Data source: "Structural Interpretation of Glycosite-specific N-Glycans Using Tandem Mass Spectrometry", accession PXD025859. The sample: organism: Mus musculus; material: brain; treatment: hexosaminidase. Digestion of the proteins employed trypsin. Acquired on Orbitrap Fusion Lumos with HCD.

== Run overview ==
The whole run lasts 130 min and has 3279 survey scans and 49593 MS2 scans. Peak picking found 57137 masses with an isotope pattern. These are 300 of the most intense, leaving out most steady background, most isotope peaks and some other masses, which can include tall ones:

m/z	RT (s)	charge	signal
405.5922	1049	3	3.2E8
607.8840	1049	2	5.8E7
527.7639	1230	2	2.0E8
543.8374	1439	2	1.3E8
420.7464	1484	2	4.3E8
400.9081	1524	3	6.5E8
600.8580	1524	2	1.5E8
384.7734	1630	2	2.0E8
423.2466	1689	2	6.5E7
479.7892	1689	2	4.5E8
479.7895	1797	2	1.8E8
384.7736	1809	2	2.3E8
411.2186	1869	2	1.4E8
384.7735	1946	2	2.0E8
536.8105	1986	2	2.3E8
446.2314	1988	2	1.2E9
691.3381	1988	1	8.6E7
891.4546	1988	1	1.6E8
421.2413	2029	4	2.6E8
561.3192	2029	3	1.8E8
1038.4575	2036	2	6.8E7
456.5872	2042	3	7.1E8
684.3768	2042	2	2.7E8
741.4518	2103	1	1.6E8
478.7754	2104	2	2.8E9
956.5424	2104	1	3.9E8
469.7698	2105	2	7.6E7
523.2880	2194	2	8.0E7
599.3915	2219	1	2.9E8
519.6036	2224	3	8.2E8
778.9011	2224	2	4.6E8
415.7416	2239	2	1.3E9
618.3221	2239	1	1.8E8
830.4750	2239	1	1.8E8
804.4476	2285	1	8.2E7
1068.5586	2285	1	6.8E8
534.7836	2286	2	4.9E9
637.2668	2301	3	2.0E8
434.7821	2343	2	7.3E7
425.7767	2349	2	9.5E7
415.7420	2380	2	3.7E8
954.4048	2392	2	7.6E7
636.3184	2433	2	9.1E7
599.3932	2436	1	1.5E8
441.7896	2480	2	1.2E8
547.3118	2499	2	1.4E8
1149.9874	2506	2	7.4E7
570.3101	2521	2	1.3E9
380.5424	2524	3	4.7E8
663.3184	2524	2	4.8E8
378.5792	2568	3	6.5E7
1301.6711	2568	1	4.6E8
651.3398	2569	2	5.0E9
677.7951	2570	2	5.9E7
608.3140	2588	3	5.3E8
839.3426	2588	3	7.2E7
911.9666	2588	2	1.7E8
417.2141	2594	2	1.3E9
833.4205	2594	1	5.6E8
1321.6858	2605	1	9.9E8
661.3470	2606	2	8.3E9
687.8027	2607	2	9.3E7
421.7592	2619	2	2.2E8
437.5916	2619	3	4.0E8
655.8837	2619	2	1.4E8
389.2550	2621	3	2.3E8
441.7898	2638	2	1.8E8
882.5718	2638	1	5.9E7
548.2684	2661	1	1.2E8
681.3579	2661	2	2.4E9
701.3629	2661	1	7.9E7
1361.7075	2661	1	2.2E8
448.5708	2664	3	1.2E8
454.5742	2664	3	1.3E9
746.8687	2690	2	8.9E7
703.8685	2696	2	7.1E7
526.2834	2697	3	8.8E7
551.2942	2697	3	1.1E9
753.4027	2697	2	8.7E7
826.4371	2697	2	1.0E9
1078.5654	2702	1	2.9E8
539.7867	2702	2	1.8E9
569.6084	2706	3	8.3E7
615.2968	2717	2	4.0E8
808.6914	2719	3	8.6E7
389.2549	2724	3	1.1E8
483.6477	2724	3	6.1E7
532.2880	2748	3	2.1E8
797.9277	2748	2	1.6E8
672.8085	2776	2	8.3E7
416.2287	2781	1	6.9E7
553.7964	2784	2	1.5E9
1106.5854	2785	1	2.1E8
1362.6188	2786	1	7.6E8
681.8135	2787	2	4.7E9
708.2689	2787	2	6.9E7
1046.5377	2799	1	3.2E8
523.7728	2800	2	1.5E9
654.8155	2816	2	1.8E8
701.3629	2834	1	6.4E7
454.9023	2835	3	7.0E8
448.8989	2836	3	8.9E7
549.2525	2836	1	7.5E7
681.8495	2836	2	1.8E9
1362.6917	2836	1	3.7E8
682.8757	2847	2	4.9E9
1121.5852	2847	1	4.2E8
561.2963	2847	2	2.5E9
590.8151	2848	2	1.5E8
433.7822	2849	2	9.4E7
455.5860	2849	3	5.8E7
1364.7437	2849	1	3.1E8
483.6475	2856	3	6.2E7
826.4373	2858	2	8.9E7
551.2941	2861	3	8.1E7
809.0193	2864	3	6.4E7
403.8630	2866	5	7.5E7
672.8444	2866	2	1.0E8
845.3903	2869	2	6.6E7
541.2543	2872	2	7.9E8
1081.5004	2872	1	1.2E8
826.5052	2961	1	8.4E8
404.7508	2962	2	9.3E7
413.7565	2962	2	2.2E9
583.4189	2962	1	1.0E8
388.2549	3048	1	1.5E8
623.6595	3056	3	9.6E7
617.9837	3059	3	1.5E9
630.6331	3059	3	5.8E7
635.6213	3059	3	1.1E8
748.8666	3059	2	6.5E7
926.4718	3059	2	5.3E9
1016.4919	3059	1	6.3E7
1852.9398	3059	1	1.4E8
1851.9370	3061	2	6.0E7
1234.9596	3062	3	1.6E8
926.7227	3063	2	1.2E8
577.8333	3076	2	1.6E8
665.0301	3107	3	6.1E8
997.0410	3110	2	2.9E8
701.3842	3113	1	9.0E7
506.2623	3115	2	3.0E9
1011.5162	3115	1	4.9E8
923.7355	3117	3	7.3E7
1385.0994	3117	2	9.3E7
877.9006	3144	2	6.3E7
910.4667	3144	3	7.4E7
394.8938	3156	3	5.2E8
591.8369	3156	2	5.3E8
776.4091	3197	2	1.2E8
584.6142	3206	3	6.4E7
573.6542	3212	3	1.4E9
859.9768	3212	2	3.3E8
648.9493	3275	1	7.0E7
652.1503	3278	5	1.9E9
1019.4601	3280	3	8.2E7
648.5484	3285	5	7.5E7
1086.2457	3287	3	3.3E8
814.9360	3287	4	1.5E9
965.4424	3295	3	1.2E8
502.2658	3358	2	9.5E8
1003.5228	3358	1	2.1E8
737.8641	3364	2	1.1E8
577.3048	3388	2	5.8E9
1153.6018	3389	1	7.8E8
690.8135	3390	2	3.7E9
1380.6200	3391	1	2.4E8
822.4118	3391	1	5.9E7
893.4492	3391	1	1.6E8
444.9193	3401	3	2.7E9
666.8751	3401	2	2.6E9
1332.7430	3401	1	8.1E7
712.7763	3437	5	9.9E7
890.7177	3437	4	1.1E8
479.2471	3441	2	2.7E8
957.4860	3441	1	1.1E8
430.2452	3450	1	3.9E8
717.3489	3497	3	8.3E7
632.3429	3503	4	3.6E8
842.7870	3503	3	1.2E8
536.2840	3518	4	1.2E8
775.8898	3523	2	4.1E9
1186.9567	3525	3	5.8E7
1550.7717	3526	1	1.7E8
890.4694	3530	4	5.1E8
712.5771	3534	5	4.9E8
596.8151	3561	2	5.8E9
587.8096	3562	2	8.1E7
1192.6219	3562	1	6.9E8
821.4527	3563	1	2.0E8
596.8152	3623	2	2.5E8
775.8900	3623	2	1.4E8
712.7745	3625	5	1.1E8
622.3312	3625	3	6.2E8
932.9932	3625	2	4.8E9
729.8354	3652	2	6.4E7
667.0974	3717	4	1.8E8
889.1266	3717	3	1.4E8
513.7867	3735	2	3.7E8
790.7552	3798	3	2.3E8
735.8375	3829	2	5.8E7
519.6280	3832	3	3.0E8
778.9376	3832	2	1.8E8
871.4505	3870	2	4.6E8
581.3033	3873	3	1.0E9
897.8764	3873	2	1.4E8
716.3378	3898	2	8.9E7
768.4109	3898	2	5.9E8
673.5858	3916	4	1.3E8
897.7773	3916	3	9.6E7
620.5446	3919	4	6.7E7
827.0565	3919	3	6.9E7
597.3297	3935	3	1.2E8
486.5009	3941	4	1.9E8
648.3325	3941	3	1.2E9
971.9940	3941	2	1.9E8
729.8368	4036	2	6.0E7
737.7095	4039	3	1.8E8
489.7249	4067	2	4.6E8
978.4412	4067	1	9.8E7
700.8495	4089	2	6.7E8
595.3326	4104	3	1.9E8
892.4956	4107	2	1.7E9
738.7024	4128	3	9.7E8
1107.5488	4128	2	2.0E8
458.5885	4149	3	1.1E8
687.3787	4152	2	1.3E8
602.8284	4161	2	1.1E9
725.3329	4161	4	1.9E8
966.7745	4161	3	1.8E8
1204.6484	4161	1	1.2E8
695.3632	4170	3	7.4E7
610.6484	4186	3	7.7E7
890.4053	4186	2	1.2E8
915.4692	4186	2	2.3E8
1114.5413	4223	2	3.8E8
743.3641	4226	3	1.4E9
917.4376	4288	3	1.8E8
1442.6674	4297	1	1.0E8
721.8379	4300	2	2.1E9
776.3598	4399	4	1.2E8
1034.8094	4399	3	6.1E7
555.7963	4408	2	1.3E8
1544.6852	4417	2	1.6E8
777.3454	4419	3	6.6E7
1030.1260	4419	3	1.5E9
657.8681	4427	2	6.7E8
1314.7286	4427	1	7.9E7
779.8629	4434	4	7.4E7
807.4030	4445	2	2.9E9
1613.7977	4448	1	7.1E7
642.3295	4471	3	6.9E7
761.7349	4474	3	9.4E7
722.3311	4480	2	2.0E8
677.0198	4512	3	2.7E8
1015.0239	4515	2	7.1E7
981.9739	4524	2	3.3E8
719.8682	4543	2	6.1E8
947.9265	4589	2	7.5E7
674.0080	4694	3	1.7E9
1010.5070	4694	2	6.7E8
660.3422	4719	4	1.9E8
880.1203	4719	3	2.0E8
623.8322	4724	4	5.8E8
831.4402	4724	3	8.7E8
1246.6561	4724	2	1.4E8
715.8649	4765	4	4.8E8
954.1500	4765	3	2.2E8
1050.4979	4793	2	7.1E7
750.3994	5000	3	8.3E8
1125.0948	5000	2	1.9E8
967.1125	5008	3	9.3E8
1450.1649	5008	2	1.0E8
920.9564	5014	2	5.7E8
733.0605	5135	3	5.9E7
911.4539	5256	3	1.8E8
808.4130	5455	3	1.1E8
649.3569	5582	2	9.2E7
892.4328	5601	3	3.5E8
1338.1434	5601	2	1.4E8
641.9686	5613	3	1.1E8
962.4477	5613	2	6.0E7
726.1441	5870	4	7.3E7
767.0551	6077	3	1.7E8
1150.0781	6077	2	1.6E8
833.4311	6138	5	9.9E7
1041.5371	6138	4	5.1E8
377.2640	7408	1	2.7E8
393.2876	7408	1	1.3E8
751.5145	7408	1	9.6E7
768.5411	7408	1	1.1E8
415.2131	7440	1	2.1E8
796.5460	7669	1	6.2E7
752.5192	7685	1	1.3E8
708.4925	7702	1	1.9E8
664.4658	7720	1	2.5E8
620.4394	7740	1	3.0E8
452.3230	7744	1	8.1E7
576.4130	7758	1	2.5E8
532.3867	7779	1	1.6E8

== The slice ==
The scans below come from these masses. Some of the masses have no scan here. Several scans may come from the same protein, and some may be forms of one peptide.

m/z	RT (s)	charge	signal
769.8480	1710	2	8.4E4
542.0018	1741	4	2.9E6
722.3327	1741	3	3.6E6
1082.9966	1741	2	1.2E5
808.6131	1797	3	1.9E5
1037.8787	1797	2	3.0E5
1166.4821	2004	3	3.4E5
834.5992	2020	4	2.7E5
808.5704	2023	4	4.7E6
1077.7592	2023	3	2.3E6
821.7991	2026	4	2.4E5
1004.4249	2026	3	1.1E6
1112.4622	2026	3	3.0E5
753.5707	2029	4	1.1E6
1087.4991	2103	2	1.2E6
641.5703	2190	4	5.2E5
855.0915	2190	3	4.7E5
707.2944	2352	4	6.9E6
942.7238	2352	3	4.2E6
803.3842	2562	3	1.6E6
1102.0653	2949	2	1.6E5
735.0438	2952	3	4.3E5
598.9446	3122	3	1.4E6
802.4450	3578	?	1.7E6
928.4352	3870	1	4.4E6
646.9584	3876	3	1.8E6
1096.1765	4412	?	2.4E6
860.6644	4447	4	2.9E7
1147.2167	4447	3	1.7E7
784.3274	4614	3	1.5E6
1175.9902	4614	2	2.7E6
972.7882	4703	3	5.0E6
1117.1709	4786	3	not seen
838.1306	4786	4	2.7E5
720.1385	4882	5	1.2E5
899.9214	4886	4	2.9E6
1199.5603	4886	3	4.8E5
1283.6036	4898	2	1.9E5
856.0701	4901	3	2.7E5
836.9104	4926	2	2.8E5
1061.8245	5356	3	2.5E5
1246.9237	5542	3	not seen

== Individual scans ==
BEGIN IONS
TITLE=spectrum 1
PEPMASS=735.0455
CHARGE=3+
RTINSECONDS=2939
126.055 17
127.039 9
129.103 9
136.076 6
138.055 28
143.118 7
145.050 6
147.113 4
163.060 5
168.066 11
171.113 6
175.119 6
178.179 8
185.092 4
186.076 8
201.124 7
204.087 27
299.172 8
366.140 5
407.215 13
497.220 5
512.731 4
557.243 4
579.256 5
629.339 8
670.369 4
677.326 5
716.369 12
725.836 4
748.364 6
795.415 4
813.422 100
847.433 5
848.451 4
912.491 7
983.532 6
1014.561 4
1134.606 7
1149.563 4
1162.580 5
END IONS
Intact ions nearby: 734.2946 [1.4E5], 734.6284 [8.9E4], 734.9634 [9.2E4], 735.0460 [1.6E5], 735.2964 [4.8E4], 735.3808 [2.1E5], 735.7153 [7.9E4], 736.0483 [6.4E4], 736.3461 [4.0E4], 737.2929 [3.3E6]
Suggested sequence: AVQYSGAAVTSGGAAVPSGGAATPR (confidence 99%)
Peak identities: [(136.08, "Y immonium"), (143.12, "a2"), (171.11, "b2"), (175.12, "y1"), (185.09, "int PS"), (201.12, "int VT"), (299.17, "b3"), (407.22, "y9++"), (629.34, "y7"), (677.33, "b7"), (716.37, "y8"), (748.36, "b8"), (795.42, "y9-H2O"), (813.42, "y9"), (847.43, "b9"), (912.49, "y10"), (983.53, "y11"), (1149.56, "b13")]

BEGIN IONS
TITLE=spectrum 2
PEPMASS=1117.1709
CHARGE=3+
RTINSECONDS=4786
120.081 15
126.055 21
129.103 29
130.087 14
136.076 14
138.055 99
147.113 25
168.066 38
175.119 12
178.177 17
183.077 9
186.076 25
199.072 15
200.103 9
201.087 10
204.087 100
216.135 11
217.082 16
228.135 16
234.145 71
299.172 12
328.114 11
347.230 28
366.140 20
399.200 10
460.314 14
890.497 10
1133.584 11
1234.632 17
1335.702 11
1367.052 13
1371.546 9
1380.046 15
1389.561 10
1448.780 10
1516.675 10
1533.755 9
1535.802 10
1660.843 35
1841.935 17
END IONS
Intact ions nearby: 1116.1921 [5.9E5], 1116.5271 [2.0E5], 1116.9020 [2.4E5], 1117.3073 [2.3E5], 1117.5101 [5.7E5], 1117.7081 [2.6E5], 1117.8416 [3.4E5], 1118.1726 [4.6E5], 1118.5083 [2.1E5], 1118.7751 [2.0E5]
Suggested sequence: EAESC[Carbamidomethyl]DC[Carbamidomethyl]LQGFQLTHSLGGGTGSGMGTLLISK, carrying a calcium ion in place of two protons (+37.947 Da) at an undetermined site (confidence 20%); else EAESC[Carbamidomethyl]DC[Carbamidomethyl]LQGFQLTHSLGGGTGSGMGTLLLSK with a calcium ion in place of two protons (+37.947 Da); the site is not settled (confidence 20%)
Peak identities (best match): [(120.08, "F immonium"), (129.10, "y1-H2O"), (130.09, "y1-NH3"), (147.11, "y1"), (183.08, "b2-H2O"), (201.09, "b2"), (216.14, "y2-H2O"), (228.14, "int LGG"), (234.15, "y2"), (299.17, "int LQG"), (347.23, "y3"), (460.31, "y4"), (1335.70, "y15"), (1380.05, "b27-H2O++"), (1448.78, "y16"), (1535.80, "y17")]

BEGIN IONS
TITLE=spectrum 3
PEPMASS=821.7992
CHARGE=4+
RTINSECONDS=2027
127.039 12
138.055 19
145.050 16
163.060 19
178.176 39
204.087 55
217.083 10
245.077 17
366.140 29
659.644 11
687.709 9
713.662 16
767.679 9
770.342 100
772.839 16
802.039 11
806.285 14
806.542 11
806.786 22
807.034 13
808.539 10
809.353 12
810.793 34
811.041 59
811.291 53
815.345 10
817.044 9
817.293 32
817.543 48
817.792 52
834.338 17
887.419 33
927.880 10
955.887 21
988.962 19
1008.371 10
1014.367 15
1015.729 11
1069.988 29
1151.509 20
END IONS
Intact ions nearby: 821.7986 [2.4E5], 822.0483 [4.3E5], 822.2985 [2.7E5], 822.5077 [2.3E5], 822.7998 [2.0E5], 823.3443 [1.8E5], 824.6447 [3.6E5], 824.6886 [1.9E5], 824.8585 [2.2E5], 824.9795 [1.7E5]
Suggested sequence: DESEDTKEEEEGGEGEEEDTKESEEEEK plus an iron(III) ion in place of three protons (+52.911 Da), site not determined (confidence 40%)
Peak identities: [(217.08, "a2"), (245.08, "b2"), (687.71, "b11++"), (817.29, "p-H2O++++"), (817.54, "p-NH3++++"), (817.79, "p-NH3++++ M+1"), (834.34, "y14++"), (955.89, "y17++")]

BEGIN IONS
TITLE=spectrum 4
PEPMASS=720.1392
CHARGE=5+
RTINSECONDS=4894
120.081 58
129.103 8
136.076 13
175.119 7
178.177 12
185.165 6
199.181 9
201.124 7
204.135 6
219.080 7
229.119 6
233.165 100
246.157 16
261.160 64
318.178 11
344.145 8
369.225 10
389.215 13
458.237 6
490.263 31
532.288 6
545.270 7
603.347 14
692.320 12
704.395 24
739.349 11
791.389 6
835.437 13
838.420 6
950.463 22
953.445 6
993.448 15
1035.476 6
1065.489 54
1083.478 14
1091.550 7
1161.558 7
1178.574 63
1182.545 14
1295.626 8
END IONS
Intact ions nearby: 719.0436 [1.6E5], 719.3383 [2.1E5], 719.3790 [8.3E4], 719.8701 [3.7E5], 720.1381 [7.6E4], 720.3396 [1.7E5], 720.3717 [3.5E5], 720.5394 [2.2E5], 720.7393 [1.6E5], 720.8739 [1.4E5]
Suggested sequence: FLSEHPGGEEVLLEQAGADATESFEDVGHSPDAR (confidence 90%)
Peak identities: [(120.08, "F immonium"), (175.12, "y1"), (201.12, "int LS"), (229.12, "int EV"), (233.17, "a2"), (246.16, "y2"), (261.16, "b2"), (344.15, "int EDV"), (458.24, "y4"), (545.27, "y5"), (739.35, "y7"), (838.42, "y8"), (953.45, "y9"), (1083.48, "b10"), (1182.55, "b11"), (1295.63, "b12")]
Likely also present: FLLDDMTITANGK [z=2] - y2 204.14, y3 318.18, y4 389.22, y5 490.26, y6 603.35, y7 704.40, y8 835.44, y9 950.46, y10 1065.49, y11 1178.57

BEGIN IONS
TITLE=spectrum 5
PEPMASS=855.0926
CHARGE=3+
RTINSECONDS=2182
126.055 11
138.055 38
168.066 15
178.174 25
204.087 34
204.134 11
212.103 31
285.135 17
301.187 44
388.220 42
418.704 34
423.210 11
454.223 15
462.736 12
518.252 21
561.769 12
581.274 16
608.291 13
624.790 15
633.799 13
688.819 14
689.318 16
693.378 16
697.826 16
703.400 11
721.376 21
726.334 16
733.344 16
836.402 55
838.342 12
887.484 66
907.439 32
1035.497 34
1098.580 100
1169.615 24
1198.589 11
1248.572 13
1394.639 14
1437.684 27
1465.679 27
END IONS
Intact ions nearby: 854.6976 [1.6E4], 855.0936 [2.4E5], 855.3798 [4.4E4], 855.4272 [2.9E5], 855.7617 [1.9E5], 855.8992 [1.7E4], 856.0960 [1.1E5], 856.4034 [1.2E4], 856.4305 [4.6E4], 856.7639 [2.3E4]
Suggested sequence: REHANIDAQSGSQAPNPSTTISPGK (confidence 99%)
Peak identities: [(204.13, "y2"), (212.10, "int PN"), (301.19, "y3"), (388.22, "y4"), (418.70, "b7++"), (423.21, "b3"), (454.22, "b8++"), (518.25, "b9++"), (561.77, "b10++"), (581.27, "b11-H2O++"), (608.29, "b5"), (624.79, "b12-H2O++"), (633.80, "b12++"), (688.82, "b13-H2O++"), (689.32, "b13-NH3++"), (693.38, "a6"), (697.83, "b13++"), (703.40, "y7"), (721.38, "b6"), (733.34, "b14++"), (836.40, "b7"), (887.48, "y9"), (907.44, "b8"), (1035.50, "b9"), (1098.58, "y11"), (1169.62, "y12"), (1248.57, "b12-H2O"), (1394.64, "b13"), (1437.68, "a14"), (1465.68, "b14")]

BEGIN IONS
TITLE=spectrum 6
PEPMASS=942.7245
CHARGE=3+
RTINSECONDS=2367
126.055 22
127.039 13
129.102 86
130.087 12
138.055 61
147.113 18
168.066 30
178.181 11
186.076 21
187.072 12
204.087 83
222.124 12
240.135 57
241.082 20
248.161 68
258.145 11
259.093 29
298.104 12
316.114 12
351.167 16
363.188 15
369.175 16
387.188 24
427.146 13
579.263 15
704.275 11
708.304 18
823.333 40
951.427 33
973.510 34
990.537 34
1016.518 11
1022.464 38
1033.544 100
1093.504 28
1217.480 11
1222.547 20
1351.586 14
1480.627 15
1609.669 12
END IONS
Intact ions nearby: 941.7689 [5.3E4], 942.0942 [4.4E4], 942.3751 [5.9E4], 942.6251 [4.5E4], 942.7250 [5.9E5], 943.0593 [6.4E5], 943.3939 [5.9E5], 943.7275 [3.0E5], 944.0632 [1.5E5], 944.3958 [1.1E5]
Suggested sequence: EKEEGEEEEGAEEEEAAKDESEDTK (confidence 99%)
Peak identities: [(129.10, "y1-H2O"), (130.09, "y1-NH3"), (147.11, "y1"), (187.07, "int EG"), (240.14, "b2-H2O"), (241.08, "int EE-H2O"), (248.16, "y2"), (258.15, "b2"), (259.09, "int EE"), (298.10, "int EEG-H2O"), (316.11, "int EEG"), (363.19, "y3"), (369.18, "b3-H2O"), (387.19, "b3"), (579.26, "y5"), (708.30, "y6"), (823.33, "y7"), (951.43, "y8"), (1022.46, "y9"), (1093.50, "y10"), (1217.48, "b11"), (1222.55, "y11"), (1351.59, "y12"), (1480.63, "y13"), (1609.67, "y14")]

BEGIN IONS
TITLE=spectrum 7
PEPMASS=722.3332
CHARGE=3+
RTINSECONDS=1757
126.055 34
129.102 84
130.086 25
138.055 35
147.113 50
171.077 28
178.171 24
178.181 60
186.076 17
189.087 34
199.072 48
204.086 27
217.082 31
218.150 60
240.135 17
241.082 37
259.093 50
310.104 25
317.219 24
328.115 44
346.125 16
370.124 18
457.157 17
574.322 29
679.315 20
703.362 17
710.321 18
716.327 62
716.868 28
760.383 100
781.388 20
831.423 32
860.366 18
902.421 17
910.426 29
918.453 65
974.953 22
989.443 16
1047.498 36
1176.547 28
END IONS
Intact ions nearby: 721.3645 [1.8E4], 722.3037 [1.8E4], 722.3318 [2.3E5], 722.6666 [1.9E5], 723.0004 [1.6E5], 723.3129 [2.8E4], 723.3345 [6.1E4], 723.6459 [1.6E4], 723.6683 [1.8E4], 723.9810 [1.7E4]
Suggested sequence: ESEEEEKKEESAGEEQVAK (confidence 99%)
Peak identities: [(129.10, "y1-H2O"), (130.09, "y1-NH3"), (147.11, "y1"), (189.09, "a2"), (199.07, "b2-H2O"), (217.08, "b2"), (218.15, "y2"), (241.08, "int EE-H2O"), (259.09, "int EE"), (317.22, "y3"), (328.12, "b3-H2O"), (346.13, "b3"), (457.16, "b4-H2O"), (574.32, "y5"), (679.32, "y18+++"), (703.36, "y6"), (716.33, "p-H2O+++"), (716.87, "y13++"), (760.38, "y7"), (781.39, "y14++"), (831.42, "y8"), (910.43, "y16++"), (918.45, "y9"), (974.95, "y17++"), (989.44, "b8"), (1047.50, "y10"), (1176.55, "y11")]

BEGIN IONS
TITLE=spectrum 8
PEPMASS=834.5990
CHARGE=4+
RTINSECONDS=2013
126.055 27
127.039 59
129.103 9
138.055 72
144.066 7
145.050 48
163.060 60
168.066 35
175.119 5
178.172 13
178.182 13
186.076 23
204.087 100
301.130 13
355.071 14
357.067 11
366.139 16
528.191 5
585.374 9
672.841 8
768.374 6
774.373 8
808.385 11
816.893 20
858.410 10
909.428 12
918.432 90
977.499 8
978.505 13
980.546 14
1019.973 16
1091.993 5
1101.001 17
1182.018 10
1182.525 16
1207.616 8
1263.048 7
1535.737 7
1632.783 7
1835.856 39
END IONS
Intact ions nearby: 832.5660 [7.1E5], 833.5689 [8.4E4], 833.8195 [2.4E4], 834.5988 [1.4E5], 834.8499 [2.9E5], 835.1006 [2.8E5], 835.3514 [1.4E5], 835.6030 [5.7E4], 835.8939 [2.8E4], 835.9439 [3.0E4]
Suggested sequence: YHTHEN[Glycan:HexNAc2Hex8]GTLEIYR (confidence 90%)
Peak identities: [(138.06, "ox HexNAc fragment"), (144.07, "ox HexNAc fragment"), (168.07, "ox HexNAc-2H2O"), (175.12, "y1"), (186.08, "ox HexNAc-H2O"), (204.09, "ox HexNAc"), (301.13, "b2"), (366.14, "ox HexHexNAc"), (528.19, "ox Hex2HexNAc"), (816.89, "Y0++"), (918.43, "Y1++"), (1019.97, "Y2++"), (1101.00, "Y3++"), (1182.02, "Y4++"), (1182.53, "b10"), (1263.05, "Y5++"), (1632.78, "Y0"), (1835.86, "Y1")]

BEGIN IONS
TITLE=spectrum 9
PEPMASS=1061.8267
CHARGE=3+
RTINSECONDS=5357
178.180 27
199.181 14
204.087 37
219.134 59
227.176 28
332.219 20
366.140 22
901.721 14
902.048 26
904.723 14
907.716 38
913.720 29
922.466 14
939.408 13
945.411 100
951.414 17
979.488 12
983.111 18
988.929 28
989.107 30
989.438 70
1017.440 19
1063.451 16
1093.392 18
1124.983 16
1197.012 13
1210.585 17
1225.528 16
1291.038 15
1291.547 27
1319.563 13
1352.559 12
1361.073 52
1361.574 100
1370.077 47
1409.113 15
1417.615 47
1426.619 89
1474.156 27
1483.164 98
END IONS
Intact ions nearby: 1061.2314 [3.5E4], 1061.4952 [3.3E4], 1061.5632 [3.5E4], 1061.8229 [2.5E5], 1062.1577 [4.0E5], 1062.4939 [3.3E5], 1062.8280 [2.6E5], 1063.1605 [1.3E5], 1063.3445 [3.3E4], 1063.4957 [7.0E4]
Suggested sequence: EAESC[Carbamidomethyl]DC[Carbamidomethyl]LQGFQLTHSLGGGTGSGMGTLLIS (confidence 45%); else EAESC[Carbamidomethyl]DC[Carbamidomethyl]LQGFQLTHSLGGGTGSGMGTLLLS (confidence 45%)
Peak identities (best match): [(199.18, "int LL-CO"), (219.13, "y2"), (227.18, "int LL"), (332.22, "y3"), (988.93, "b17++"), (1017.44, "b18++"), (1093.39, "b9"), (1124.98, "b21++"), (1197.01, "b23++"), (1225.53, "b24++"), (1291.04, "b25++"), (1291.55, "b25++ M+1"), (1319.56, "b26++"), (1361.07, "b27-H2O++"), (1361.57, "b27-NH3++"), (1370.08, "b27++"), (1417.62, "b28-H2O++"), (1426.62, "b28++"), (1474.16, "b29-H2O++"), (1483.16, "b29++")]

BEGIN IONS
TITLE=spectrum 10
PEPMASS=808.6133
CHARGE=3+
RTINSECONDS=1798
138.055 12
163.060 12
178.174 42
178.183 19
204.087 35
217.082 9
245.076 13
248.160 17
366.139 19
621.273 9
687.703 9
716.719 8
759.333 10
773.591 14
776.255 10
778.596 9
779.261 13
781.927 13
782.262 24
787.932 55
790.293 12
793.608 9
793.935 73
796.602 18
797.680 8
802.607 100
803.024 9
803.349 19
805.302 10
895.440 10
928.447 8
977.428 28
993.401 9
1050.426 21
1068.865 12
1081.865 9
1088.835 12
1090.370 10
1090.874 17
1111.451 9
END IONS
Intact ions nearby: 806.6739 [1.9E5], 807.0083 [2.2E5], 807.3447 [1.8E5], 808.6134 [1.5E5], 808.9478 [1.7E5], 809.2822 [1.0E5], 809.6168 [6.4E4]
Suggested sequence: DESEDTKEEEEGGEGEEEDTK with an iron(III) ion in place of three protons (+52.911 Da) (unlocalised) (confidence 40%)
Peak identities: [(217.08, "a2"), (245.08, "b2"), (248.16, "y2"), (621.27, "y5"), (687.70, "b11++"), (802.61, "p-H2O+++"), (993.40, "y9"), (1050.43, "y10"), (1081.87, "y19-NH3++"), (1088.84, "b19++"), (1090.37, "y19++"), (1090.87, "y19++ M+1")]

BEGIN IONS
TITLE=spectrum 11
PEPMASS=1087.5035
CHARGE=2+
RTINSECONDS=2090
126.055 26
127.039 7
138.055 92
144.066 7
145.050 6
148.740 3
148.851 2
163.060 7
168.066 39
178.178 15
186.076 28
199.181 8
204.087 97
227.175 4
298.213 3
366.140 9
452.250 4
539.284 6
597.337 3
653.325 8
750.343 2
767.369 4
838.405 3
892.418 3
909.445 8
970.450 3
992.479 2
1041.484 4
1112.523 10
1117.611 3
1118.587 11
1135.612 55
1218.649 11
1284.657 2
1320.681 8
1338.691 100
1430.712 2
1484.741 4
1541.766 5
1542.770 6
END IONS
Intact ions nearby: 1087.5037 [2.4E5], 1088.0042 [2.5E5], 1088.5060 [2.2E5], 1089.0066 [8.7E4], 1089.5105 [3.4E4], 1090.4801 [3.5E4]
Suggested sequence: IIAAN[Glycan:HexNAc2Hex3Fuc1]NSGTFK (confidence 90%)
Peak identities: [(138.06, "ox HexNAc fragment"), (144.07, "ox HexNAc fragment"), (168.07, "ox HexNAc-2H2O"), (186.08, "ox HexNAc-H2O"), (199.18, "a2"), (204.09, "ox HexNAc"), (227.18, "b2"), (298.21, "b3"), (366.14, "ox HexHexNAc"), (452.25, "y4"), (539.28, "y5"), (597.34, "b6"), (653.33, "y6"), (750.34, "y7-NH3"), (767.37, "y7"), (838.41, "y8"), (892.42, "y9-NH3"), (909.45, "y9"), (1135.61, "Y0"), (1338.69, "Y1"), (1484.74, "Y1+Fuc"), (1541.77, "Y2"), (1542.77, "Y2 M+1")]

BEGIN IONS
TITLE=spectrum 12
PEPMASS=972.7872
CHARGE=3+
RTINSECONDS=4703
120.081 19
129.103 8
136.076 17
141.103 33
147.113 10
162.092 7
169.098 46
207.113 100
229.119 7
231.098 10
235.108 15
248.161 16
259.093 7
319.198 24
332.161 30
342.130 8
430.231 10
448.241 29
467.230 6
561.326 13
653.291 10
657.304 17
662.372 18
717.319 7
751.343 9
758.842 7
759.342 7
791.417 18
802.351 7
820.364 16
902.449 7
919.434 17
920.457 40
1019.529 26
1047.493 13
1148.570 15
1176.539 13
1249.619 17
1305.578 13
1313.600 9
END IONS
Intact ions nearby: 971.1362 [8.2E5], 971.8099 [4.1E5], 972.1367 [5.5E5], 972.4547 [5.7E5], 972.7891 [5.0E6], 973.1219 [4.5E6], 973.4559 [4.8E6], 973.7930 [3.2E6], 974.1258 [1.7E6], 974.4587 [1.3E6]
Suggested sequence: SFPAYYTSHVQEEQTEVEETIEATK (confidence 99%)
Peak identities: [(120.08, "F immonium"), (129.10, "y1-H2O"), (136.08, "Y immonium"), (141.10, "int PA-CO"), (147.11, "y1"), (169.10, "int PA"), (207.11, "a2"), (229.12, "int EV"), (231.10, "int TE"), (235.11, "b2"), (248.16, "y2"), (259.09, "int EE"), (319.20, "y3"), (332.16, "b3"), (430.23, "y4-H2O"), (448.24, "y4"), (561.33, "y5"), (662.37, "y6"), (791.42, "y7"), (902.45, "y8-H2O"), (920.46, "y8"), (1019.53, "y9"), (1148.57, "y10"), (1249.62, "y11")]

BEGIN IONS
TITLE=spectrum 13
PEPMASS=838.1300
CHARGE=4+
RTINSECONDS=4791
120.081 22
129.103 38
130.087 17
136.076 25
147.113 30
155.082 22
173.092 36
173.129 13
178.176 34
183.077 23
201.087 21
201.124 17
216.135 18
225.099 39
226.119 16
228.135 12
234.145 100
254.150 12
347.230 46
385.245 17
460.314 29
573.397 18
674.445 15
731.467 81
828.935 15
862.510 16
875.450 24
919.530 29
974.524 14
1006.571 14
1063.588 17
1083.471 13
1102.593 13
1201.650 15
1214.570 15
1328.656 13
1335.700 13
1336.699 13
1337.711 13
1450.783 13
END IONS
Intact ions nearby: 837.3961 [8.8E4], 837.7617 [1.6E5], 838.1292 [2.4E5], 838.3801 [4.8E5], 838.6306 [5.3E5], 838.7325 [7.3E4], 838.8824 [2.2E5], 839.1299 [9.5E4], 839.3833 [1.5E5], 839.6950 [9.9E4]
Suggested sequence: EAESC[Carbamidomethyl]DC[Carbamidomethyl]LQGFQLTHSLGGGTGSGMGTLLISK and a calcium ion in place of two protons (+37.947 Da), position not fixed by the fragments (confidence 20%); else EAESC[Carbamidomethyl]DC[Carbamidomethyl]LQGFQLTHSLGGGTGSGMGTLLLSK + a calcium ion in place of two protons (+37.947 Da) (site open) (confidence 20%)
Peak identities (best match): [(120.08, "F immonium"), (129.10, "y1-H2O"), (130.09, "y1-NH3"), (147.11, "y1"), (173.09, "a2"), (173.13, "int SL-CO"), (183.08, "b2-H2O"), (201.09, "b2"), (201.12, "int SL"), (216.14, "y2-H2O"), (225.10, "int HS"), (228.14, "int LGG"), (234.15, "y2"), (347.23, "y3"), (385.25, "int GTLL"), (460.31, "y4"), (573.40, "y5"), (674.45, "y6"), (731.47, "y7"), (862.51, "y8"), (919.53, "y9"), (1006.57, "y10"), (1063.59, "y11"), (1335.70, "y15"), (1336.70, "y15 M+1"), (1337.71, "y15 M+2")]

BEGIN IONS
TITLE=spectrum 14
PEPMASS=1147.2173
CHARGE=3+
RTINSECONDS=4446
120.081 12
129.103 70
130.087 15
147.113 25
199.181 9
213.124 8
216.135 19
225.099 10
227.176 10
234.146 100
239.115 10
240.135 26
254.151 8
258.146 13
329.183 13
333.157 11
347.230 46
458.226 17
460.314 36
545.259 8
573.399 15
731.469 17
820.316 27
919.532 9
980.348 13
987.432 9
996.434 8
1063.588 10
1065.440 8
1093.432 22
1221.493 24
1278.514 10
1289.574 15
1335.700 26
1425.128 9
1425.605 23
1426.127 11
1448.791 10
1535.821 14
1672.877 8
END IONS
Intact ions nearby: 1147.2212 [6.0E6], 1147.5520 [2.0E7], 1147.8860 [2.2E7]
Suggested sequence: KEAESC[Carbamidomethyl]DC[Carbamidomethyl]LQGFQLTHSLGGGTGSGMGTLLISK (confidence 90%); else KEAESC[Carbamidomethyl]DC[Carbamidomethyl]LQGFQLTHSLGGGTGSGMGTLLLSK (confidence 5%)
Peak identities (best match): [(120.08, "F immonium"), (129.10, "y1-H2O"), (130.09, "y1-NH3"), (147.11, "y1"), (199.18, "int LL-CO"), (216.14, "y2-H2O"), (225.10, "int HS"), (227.18, "int LL"), (234.15, "y2"), (239.12, "int TH"), (240.14, "b2-H2O"), (258.15, "b2"), (329.18, "b3"), (333.16, "int QGF"), (347.23, "y3"), (458.23, "b4"), (460.31, "y4"), (545.26, "b5"), (573.40, "y5"), (731.47, "y7"), (820.32, "b7"), (919.53, "y9"), (980.35, "b8"), (987.43, "b17-H2O++"), (996.43, "b17++"), (1063.59, "y11"), (1065.44, "a9"), (1093.43, "b9"), (1221.49, "b10"), (1278.51, "b11"), (1289.57, "b25++"), (1335.70, "y15"), (1425.13, "b28-H2O++"), (1448.79, "y16"), (1535.82, "y17"), (1672.88, "y18")]

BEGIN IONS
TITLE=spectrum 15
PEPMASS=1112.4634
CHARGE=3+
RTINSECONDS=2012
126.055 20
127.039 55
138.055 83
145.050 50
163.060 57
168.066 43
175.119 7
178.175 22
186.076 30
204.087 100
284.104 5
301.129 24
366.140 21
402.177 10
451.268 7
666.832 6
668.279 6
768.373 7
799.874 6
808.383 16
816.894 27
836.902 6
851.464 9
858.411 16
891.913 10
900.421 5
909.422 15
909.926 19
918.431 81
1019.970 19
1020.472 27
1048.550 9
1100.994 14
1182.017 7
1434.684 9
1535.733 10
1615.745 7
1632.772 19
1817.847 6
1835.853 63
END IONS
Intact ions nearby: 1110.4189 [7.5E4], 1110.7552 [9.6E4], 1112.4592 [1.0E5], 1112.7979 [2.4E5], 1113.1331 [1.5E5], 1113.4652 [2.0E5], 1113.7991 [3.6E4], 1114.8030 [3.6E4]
Suggested sequence: YHTHEN[Glycan:HexNAc2Hex8]GTLEIYR (confidence 90%)
Peak identities: [(138.06, "ox HexNAc fragment"), (168.07, "ox HexNAc-2H2O"), (175.12, "y1"), (186.08, "ox HexNAc-H2O"), (204.09, "ox HexNAc"), (301.13, "b2"), (366.14, "ox HexHexNAc"), (402.18, "b3"), (451.27, "y3"), (666.83, "y11++"), (668.28, "b5"), (816.89, "Y0++"), (851.46, "y7"), (918.43, "Y1++"), (1019.97, "Y2++"), (1020.47, "Y2++ M+1"), (1100.99, "Y3++"), (1182.02, "Y4++"), (1632.77, "Y0"), (1835.85, "Y1")]

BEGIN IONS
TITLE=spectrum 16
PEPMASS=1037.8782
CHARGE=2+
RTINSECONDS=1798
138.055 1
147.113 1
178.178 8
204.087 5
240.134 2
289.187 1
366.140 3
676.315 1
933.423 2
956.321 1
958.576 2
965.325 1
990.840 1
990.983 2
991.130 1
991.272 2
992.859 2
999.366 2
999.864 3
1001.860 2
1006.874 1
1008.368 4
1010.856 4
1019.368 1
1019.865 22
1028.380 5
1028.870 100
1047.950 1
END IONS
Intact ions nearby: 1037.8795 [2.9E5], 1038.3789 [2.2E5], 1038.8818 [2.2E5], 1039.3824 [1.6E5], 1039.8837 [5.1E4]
Suggested sequence: EKEEGEEEEGAEEEEAAK and an iron(III) ion in place of three protons (+52.911 Da), position not fixed by the fragments (confidence 40%)
Peak identities: [(147.11, "y1"), (240.13, "b2-H2O"), (289.19, "y3"), (676.32, "y6"), (933.42, "y9"), (956.32, "b17-NH3++"), (1028.87, "p-H2O++")]

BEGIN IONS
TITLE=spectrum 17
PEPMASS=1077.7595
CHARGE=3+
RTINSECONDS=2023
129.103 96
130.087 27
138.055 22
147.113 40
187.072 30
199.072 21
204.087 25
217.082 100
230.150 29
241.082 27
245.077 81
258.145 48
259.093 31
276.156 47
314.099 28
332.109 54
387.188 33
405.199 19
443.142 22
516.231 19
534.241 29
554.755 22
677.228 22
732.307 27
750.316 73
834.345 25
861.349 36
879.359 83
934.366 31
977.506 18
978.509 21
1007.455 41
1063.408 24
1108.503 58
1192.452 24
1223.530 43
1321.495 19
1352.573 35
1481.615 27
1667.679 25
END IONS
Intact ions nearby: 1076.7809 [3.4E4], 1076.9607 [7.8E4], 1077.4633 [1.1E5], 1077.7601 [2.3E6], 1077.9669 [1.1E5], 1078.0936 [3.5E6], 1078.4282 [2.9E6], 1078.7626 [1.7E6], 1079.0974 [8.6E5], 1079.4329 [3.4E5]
Suggested sequence: DESEDTKEEEEGGEGEEEDTKESEEEEK (confidence 99%)
Peak identities: [(129.10, "y1-H2O"), (130.09, "y1-NH3"), (147.11, "y1"), (187.07, "int EG"), (217.08, "a2"), (230.15, "int TK"), (241.08, "int EE-H2O"), (245.08, "b2"), (258.15, "y2-H2O"), (259.09, "int EE"), (276.16, "y2"), (314.10, "b3-H2O"), (332.11, "b3"), (387.19, "y3-H2O"), (405.20, "y3"), (443.14, "b4-H2O"), (516.23, "y4-H2O"), (534.24, "y4"), (554.76, "y9++"), (677.23, "b6"), (732.31, "y6-H2O"), (750.32, "y6"), (834.35, "y14++"), (861.35, "y7-H2O"), (879.36, "y7"), (934.37, "b8"), (1007.46, "y8"), (1063.41, "b9"), (1108.50, "y9"), (1192.45, "b10"), (1223.53, "y10"), (1321.50, "b11"), (1352.57, "y11"), (1481.62, "y12"), (1667.68, "y14")]

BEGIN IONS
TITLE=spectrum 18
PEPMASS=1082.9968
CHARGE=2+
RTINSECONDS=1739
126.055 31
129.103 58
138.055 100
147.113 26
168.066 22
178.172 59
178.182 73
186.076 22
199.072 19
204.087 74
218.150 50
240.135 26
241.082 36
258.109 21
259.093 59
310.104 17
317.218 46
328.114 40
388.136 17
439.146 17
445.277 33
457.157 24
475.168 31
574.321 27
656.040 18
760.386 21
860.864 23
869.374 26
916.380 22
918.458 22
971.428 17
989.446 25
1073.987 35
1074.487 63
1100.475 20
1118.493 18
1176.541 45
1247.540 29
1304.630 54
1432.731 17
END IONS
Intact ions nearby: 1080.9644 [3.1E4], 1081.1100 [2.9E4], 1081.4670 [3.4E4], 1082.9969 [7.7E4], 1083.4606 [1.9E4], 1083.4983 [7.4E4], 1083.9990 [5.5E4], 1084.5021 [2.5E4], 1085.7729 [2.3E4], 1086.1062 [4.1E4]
The same neutral mass as scan 7, at another charge and at about the same time. Recurring here: that scan's b8, y1, y2, y3, y5, y7, y9 and y11.
Suggested sequence: ESEEEEKKEESAGEEQVAK (confidence 99%)
Peak identities: [(129.10, "y1-H2O"), (147.11, "y1"), (199.07, "b2-H2O"), (218.15, "y2"), (241.08, "int EE-H2O"), (258.11, "int EQ"), (259.09, "int EE"), (317.22, "y3"), (328.11, "b3-H2O"), (388.14, "int EEE"), (445.28, "y4"), (457.16, "b4-H2O"), (475.17, "b4"), (574.32, "y5"), (760.39, "y7"), (860.86, "b15++"), (916.38, "b16-NH3++"), (918.46, "y9"), (971.43, "b8-H2O"), (989.45, "b8"), (1073.99, "p-H2O++"), (1074.49, "p-NH3++"), (1100.48, "b9-H2O"), (1118.49, "b9"), (1176.54, "y11"), (1247.54, "b10"), (1304.63, "y12"), (1432.73, "y13")]

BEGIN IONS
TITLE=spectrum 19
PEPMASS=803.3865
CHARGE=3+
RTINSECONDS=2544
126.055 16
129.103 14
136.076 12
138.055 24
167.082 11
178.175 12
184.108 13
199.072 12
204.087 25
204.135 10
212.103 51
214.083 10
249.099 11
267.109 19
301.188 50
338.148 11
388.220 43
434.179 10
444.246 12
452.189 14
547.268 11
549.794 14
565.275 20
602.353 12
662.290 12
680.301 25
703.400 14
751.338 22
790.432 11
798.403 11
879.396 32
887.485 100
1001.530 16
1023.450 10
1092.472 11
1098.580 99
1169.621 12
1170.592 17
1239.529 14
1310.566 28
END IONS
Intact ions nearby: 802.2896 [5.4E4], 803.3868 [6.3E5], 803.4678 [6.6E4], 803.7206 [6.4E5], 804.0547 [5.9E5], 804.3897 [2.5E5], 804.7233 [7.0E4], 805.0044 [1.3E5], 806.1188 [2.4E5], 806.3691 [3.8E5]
Relative to scan 5, this peptide measures about 155.12 Da lighter. Shared peaks include that scan's y2, y3, y4, y7, y9, y11 and y12. Moved by the same mass: scan 5's b13 to 1239.53 (b12 here), b14 to 1310.57 (b13 here).
Suggested sequence: EHANIDAQSGSQ[Deamidated]APNPSTTISPGK (confidence 98%)
Peak identities: [(129.10, "y1-H2O"), (184.11, "int PN-CO"), (204.14, "y2"), (212.10, "int PN"), (249.10, "b2-H2O"), (267.11, "b2"), (301.19, "y3"), (338.15, "b3"), (388.22, "y4"), (434.18, "b4-H2O"), (444.25, "y9++"), (452.19, "b4"), (547.27, "b5-H2O"), (549.79, "y11++"), (565.28, "b5"), (602.35, "y6"), (662.29, "b6-H2O"), (680.30, "b6"), (703.40, "y7"), (751.34, "b7"), (790.43, "y8"), (879.40, "b8"), (887.49, "y9"), (1001.53, "y10"), (1023.45, "b10"), (1092.47, "b11-H2O"), (1098.58, "y11"), (1169.62, "y12"), (1239.53, "b12"), (1310.57, "b13")]

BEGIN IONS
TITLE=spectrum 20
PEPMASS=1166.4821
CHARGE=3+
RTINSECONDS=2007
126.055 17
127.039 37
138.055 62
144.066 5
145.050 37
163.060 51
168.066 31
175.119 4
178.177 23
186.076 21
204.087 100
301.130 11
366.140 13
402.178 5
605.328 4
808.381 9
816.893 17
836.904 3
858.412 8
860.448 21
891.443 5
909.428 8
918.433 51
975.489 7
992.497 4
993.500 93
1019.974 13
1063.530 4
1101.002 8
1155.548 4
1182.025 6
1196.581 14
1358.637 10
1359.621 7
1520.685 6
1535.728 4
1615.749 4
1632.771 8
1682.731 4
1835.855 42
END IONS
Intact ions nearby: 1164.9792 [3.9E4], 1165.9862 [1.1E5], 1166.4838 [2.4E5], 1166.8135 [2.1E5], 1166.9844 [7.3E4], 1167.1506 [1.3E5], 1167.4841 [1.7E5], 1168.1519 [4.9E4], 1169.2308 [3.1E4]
Suggested sequence: YHTHEN[Glycan:HexNAc2Hex9]GTLEIYR (confidence 90%)
Peak identities: [(138.06, "ox HexNAc fragment"), (144.07, "ox HexNAc fragment"), (168.07, "ox HexNAc-2H2O"), (175.12, "y1"), (186.08, "ox HexNAc-H2O"), (204.09, "ox HexNAc"), (301.13, "b2"), (366.14, "ox HexHexNAc"), (402.18, "b3"), (816.89, "Y0++"), (918.43, "Y1++"), (1019.97, "Y2++"), (1101.00, "Y3++"), (1182.03, "Y4++"), (1632.77, "Y0"), (1835.86, "Y1")]

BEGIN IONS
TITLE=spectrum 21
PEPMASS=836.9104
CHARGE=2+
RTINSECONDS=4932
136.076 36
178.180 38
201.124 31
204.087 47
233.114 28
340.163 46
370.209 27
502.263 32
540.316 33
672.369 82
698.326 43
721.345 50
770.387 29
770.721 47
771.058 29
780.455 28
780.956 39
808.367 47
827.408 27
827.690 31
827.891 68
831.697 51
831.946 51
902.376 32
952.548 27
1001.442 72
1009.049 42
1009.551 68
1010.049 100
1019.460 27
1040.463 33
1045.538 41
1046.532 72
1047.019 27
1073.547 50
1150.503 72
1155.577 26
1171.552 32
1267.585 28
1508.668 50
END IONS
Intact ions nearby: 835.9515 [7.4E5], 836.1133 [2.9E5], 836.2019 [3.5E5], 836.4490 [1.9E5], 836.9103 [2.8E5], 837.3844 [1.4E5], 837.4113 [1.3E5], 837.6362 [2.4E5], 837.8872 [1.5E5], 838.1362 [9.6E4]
Suggested sequence: NEEDATELVGLAQAVN (confidence 60%)
Peak identities: [(370.21, "int GLAQ"), (502.26, "y5"), (672.37, "y7"), (902.38, "b8"), (1001.44, "b9"), (1040.46, "b10-H2O"), (1171.55, "b11")]

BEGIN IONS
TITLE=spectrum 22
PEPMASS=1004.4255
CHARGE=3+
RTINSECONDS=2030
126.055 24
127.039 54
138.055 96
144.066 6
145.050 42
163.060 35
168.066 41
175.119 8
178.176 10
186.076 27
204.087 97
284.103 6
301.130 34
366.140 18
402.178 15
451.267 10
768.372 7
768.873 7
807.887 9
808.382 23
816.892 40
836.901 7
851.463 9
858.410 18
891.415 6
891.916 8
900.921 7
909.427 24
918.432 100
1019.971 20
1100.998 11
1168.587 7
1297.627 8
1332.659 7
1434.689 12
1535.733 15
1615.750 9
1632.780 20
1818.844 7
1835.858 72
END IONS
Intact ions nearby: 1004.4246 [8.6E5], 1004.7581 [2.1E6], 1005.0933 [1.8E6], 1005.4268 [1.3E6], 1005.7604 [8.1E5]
Suggested sequence: YHTHEN[Glycan:HexNAc2Hex6]GTLEIYR (confidence 90%)
Peak identities: [(138.06, "ox HexNAc fragment"), (144.07, "ox HexNAc fragment"), (168.07, "ox HexNAc-2H2O"), (175.12, "y1"), (186.08, "ox HexNAc-H2O"), (204.09, "ox HexNAc"), (301.13, "b2"), (366.14, "ox HexHexNAc"), (402.18, "b3"), (451.27, "y3"), (816.89, "Y0++"), (851.46, "y7"), (918.43, "Y1++"), (1019.97, "Y2++"), (1101.00, "Y3++"), (1332.66, "y11"), (1632.78, "Y0"), (1835.86, "Y1")]

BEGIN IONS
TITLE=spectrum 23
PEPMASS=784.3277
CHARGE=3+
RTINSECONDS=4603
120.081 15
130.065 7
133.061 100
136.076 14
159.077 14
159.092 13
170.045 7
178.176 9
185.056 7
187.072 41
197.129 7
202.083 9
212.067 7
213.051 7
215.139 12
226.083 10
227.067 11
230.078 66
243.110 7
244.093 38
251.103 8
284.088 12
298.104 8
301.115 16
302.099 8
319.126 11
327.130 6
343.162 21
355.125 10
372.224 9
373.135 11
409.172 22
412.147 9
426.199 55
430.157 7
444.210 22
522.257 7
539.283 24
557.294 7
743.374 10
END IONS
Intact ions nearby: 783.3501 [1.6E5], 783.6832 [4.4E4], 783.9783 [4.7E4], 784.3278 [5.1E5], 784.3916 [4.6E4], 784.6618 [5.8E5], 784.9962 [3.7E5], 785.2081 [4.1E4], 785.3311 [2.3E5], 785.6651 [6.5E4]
Suggested sequence: DNLTLWTSENQGDEGDAGEGEN (confidence 90%)
Peak identities: [(133.06, "y1"), (159.08, "int EG-CO"), (159.09, "W immonium"), (187.07, "int EG"), (197.13, "int LT-H2O"), (202.08, "a2"), (212.07, "b2-H2O"), (213.05, "b2-NH3"), (215.14, "int LT"), (230.08, "b2"), (243.11, "int NQ"), (244.09, "y2-H2O"), (301.12, "y3-H2O"), (302.10, "y3-NH3"), (319.13, "y3"), (343.16, "b3"), (373.14, "int EGDA"), (426.20, "b4-H2O"), (430.16, "y4-H2O"), (444.21, "b4"), (539.28, "b5-H2O"), (557.29, "b5"), (743.37, "b6")]

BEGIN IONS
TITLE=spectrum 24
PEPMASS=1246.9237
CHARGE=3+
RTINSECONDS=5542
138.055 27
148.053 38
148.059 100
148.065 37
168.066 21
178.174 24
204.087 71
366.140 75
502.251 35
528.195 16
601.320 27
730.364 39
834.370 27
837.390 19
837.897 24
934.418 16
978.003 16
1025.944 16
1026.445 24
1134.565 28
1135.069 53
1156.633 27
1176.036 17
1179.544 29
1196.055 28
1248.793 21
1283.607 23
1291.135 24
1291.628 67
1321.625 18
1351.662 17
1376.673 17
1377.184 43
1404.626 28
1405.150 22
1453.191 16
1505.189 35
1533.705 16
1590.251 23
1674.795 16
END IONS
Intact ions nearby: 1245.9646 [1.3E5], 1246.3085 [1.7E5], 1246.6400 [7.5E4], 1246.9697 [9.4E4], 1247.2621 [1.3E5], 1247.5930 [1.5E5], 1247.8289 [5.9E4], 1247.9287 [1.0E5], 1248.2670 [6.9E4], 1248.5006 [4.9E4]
Suggested sequence: VSDTVVEPYNATLSVHQLVENTDETYC[Carbamidomethyl]IDNEAL (confidence 60%)
Peak identities: [(502.25, "b5"), (601.32, "b6"), (730.36, "b7"), (834.37, "y7"), (1453.19, "b26++"), (1505.19, "y26++")]

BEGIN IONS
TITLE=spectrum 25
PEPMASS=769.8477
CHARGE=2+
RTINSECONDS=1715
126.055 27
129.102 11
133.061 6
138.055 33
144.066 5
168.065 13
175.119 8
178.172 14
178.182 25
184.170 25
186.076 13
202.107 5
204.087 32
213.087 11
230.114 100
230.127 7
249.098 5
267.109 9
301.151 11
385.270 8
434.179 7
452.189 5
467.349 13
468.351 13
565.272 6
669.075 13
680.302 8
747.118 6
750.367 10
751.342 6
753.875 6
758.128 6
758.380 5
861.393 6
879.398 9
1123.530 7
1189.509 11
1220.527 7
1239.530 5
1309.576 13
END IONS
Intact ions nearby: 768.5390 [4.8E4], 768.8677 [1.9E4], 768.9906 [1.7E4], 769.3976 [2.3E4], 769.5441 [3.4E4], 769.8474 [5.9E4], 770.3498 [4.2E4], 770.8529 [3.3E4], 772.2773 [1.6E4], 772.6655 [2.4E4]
Against scan 19, the neutral mass is about 869.46 Da lighter. Shared peaks include that scan's b2, b4, b5, b6, b7 and b8.
Suggested sequence: EHANIDAQSGSQAPN (confidence 99%)
Peak identities: [(133.06, "y1"), (213.09, "y2-NH3"), (230.11, "y2"), (249.10, "b2-H2O"), (267.11, "b2"), (301.15, "y3"), (434.18, "b4-H2O"), (452.19, "b4"), (565.27, "b5"), (680.30, "b6"), (751.34, "b7"), (861.39, "b8-H2O"), (879.40, "b8"), (1220.53, "b12-H2O"), (1309.58, "b13")]

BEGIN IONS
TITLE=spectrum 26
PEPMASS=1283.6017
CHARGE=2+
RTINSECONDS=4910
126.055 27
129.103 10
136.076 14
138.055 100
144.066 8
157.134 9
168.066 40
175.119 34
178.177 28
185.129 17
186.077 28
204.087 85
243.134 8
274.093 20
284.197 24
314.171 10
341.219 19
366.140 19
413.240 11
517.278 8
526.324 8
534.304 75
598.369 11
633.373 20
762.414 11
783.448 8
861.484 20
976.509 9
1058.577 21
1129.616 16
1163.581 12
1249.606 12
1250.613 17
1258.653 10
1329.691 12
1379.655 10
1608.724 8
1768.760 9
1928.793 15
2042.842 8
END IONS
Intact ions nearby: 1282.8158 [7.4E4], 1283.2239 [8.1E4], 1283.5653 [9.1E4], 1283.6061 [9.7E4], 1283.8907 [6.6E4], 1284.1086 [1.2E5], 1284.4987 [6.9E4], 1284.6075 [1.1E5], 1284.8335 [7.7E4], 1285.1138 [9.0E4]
Suggested sequence: ALVLELC[Carbamidomethyl]C[Carbamidomethyl]NDESGEDVEVPYVR (confidence 90%)
Peak identities: [(136.08, "Y immonium"), (157.13, "a2"), (175.12, "y1"), (185.13, "b2"), (284.20, "b3"), (517.28, "y4-NH3"), (526.32, "b5"), (534.30, "y4"), (633.37, "y5"), (762.41, "y6"), (861.48, "y7"), (976.51, "y8"), (1249.61, "y11"), (1250.61, "y11 M+1")]

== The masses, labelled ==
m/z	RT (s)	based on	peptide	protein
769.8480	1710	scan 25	EHANIDAQSGSQAPN	Sirt2
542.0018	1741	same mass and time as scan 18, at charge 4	ESEEEEKKEESAGEEQVAK	Nefl
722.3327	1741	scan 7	ESEEEEKKEESAGEEQVAK	Nefl
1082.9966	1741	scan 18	ESEEEEKKEESAGEEQVAK	Nefl
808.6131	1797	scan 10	DESEDTKEEEEGGEGEEEDTK plus an iron(III) ion in place of three protons (+52.911 Da), site not determined (only a guess)	Nefl, if the peptide is right
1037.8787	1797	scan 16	EKEEGEEEEGAEEEEAAK plus an iron(III) ion in place of three protons (+52.911 Da), site not determined (only a guess)	Nefl, if the peptide is right
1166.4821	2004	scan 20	YHTHEN[Glycan:HexNAc2Hex9]GTLEIYR	Chl1
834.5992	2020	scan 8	YHTHEN[Glycan:HexNAc2Hex8]GTLEIYR	Chl1
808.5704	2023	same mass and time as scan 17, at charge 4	DESEDTKEEEEGGEGEEEDTKESEEEEK	Nefl
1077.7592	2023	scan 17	DESEDTKEEEEGGEGEEEDTKESEEEEK	Nefl
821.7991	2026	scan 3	DESEDTKEEEEGGEGEEEDTKESEEEEK and an iron(III) ion in place of three protons (+52.911 Da), position not fixed by the fragments (only a guess)	Nefl, if the peptide is right
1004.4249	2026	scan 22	YHTHEN[Glycan:HexNAc2Hex6]GTLEIYR	Chl1
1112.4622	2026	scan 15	YHTHEN[Glycan:HexNAc2Hex8]GTLEIYR	Chl1
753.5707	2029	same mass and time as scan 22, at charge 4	YHTHEN[Glycan:HexNAc2Hex6]GTLEIYR	Chl1
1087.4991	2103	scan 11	IIAAN[Glycan:HexNAc2Hex3Fuc1]NSGTFK	Chl1
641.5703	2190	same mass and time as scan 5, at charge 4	REHANIDAQSGSQAPNPSTTISPGK	Sirt2
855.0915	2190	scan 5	REHANIDAQSGSQAPNPSTTISPGK	Sirt2
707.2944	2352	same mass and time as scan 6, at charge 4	EKEEGEEEEGAEEEEAAKDESEDTK	Nefl
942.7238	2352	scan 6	EKEEGEEEEGAEEEEAAKDESEDTK	Nefl
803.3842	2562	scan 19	EHANIDAQSGSQ[Deamidated]APNPSTTISPGK	Sirt2
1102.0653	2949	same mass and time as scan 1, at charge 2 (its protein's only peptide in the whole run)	AVQYSGAAVTSGGAAVPSGGAATPR	Armcx2 (rests on one peptide)
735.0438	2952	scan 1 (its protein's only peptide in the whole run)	AVQYSGAAVTSGGAAVPSGGAATPR	Armcx2 (rests on one peptide)
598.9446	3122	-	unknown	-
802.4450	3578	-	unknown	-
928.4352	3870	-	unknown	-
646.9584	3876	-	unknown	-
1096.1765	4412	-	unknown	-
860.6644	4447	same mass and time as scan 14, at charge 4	KEAESC[Carbamidomethyl]DC[Carbamidomethyl]LQGFQLTHSLGGGTGSGMGTLLISK	Tubb4a (or a close relative)
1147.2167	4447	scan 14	KEAESC[Carbamidomethyl]DC[Carbamidomethyl]LQGFQLTHSLGGGTGSGMGTLLISK	Tubb4a (or a close relative)
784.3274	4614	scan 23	DNLTLWTSENQGDEGDAGEGEN	Ywhab
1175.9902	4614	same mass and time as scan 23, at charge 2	DNLTLWTSENQGDEGDAGEGEN	Ywhab
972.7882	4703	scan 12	SFPAYYTSHVQEEQTEVEETIEATK	Nefl
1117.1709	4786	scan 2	EAESC[Carbamidomethyl]DC[Carbamidomethyl]LQGFQLTHSLGGGTGSGMGTLLISK + a calcium ion in place of two protons (+37.947 Da) (site open) (only a guess)	Tubb4a (or a close relative), if the peptide is right
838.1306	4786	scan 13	EAESC[Carbamidomethyl]DC[Carbamidomethyl]LQGFQLTHSLGGGTGSGMGTLLISK and a calcium ion in place of two protons (+37.947 Da), position not fixed by the fragments (only a guess)	Tubb4a (or a close relative), if the peptide is right
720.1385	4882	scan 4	FLSEHPGGEEVLLEQAGADATESFEDVGHSPDAR	Cyb5b
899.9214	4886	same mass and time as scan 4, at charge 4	FLSEHPGGEEVLLEQAGADATESFEDVGHSPDAR	Cyb5b
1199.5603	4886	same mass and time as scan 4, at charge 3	FLSEHPGGEEVLLEQAGADATESFEDVGHSPDAR	Cyb5b
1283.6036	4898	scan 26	ALVLELC[Carbamidomethyl]C[Carbamidomethyl]NDESGEDVEVPYVR	Uba1
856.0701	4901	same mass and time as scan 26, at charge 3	ALVLELC[Carbamidomethyl]C[Carbamidomethyl]NDESGEDVEVPYVR	Uba1
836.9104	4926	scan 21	NEEDATELVGLAQAVN (uncertain)	Uba1, if the peptide is right
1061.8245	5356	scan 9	EAESC[Carbamidomethyl]DC[Carbamidomethyl]LQGFQLTHSLGGGTGSGMGTLLIS (I or L uncertain)	Tubb4a (or a close relative)
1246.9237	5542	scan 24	VSDTVVEPYNATLSVHQLVENTDETYC[Carbamidomethyl]IDNEAL (uncertain)	Tubb4a (or a close relative), if the peptide is right

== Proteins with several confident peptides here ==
- Scans 5, 19 and 25: 3 peptides of NAD-dependent protein deacetylase sirtuin-2 (Sirt2, Q8VDQ8). These scans cover residues 347-371 of its 389 residues.
- Scans 6, 7, 12, 17 and 18: 4 peptides of Neurofilament light polypeptide (Nefl, P08551). These scans cover residues 439-463 and 483-540 of its 543 residues. Scans 3, 10 and 16 may belong here too.
- Scans 8, 11, 15, 20 and 22: 2 peptides of Neural cell adhesion molecule L1-like protein (Chl1, P70232). These scans cover residues 83-93 and 471-483 of its 1209 residues.
- Scans 9 and 14: 2 peptides of Tubulin beta-4A chain (Tubb4a, Q9D6F9). These scans cover residues 122-154 of its 444 residues. Each could also come from a close relative. Scans 2, 13 and 24 may belong here too.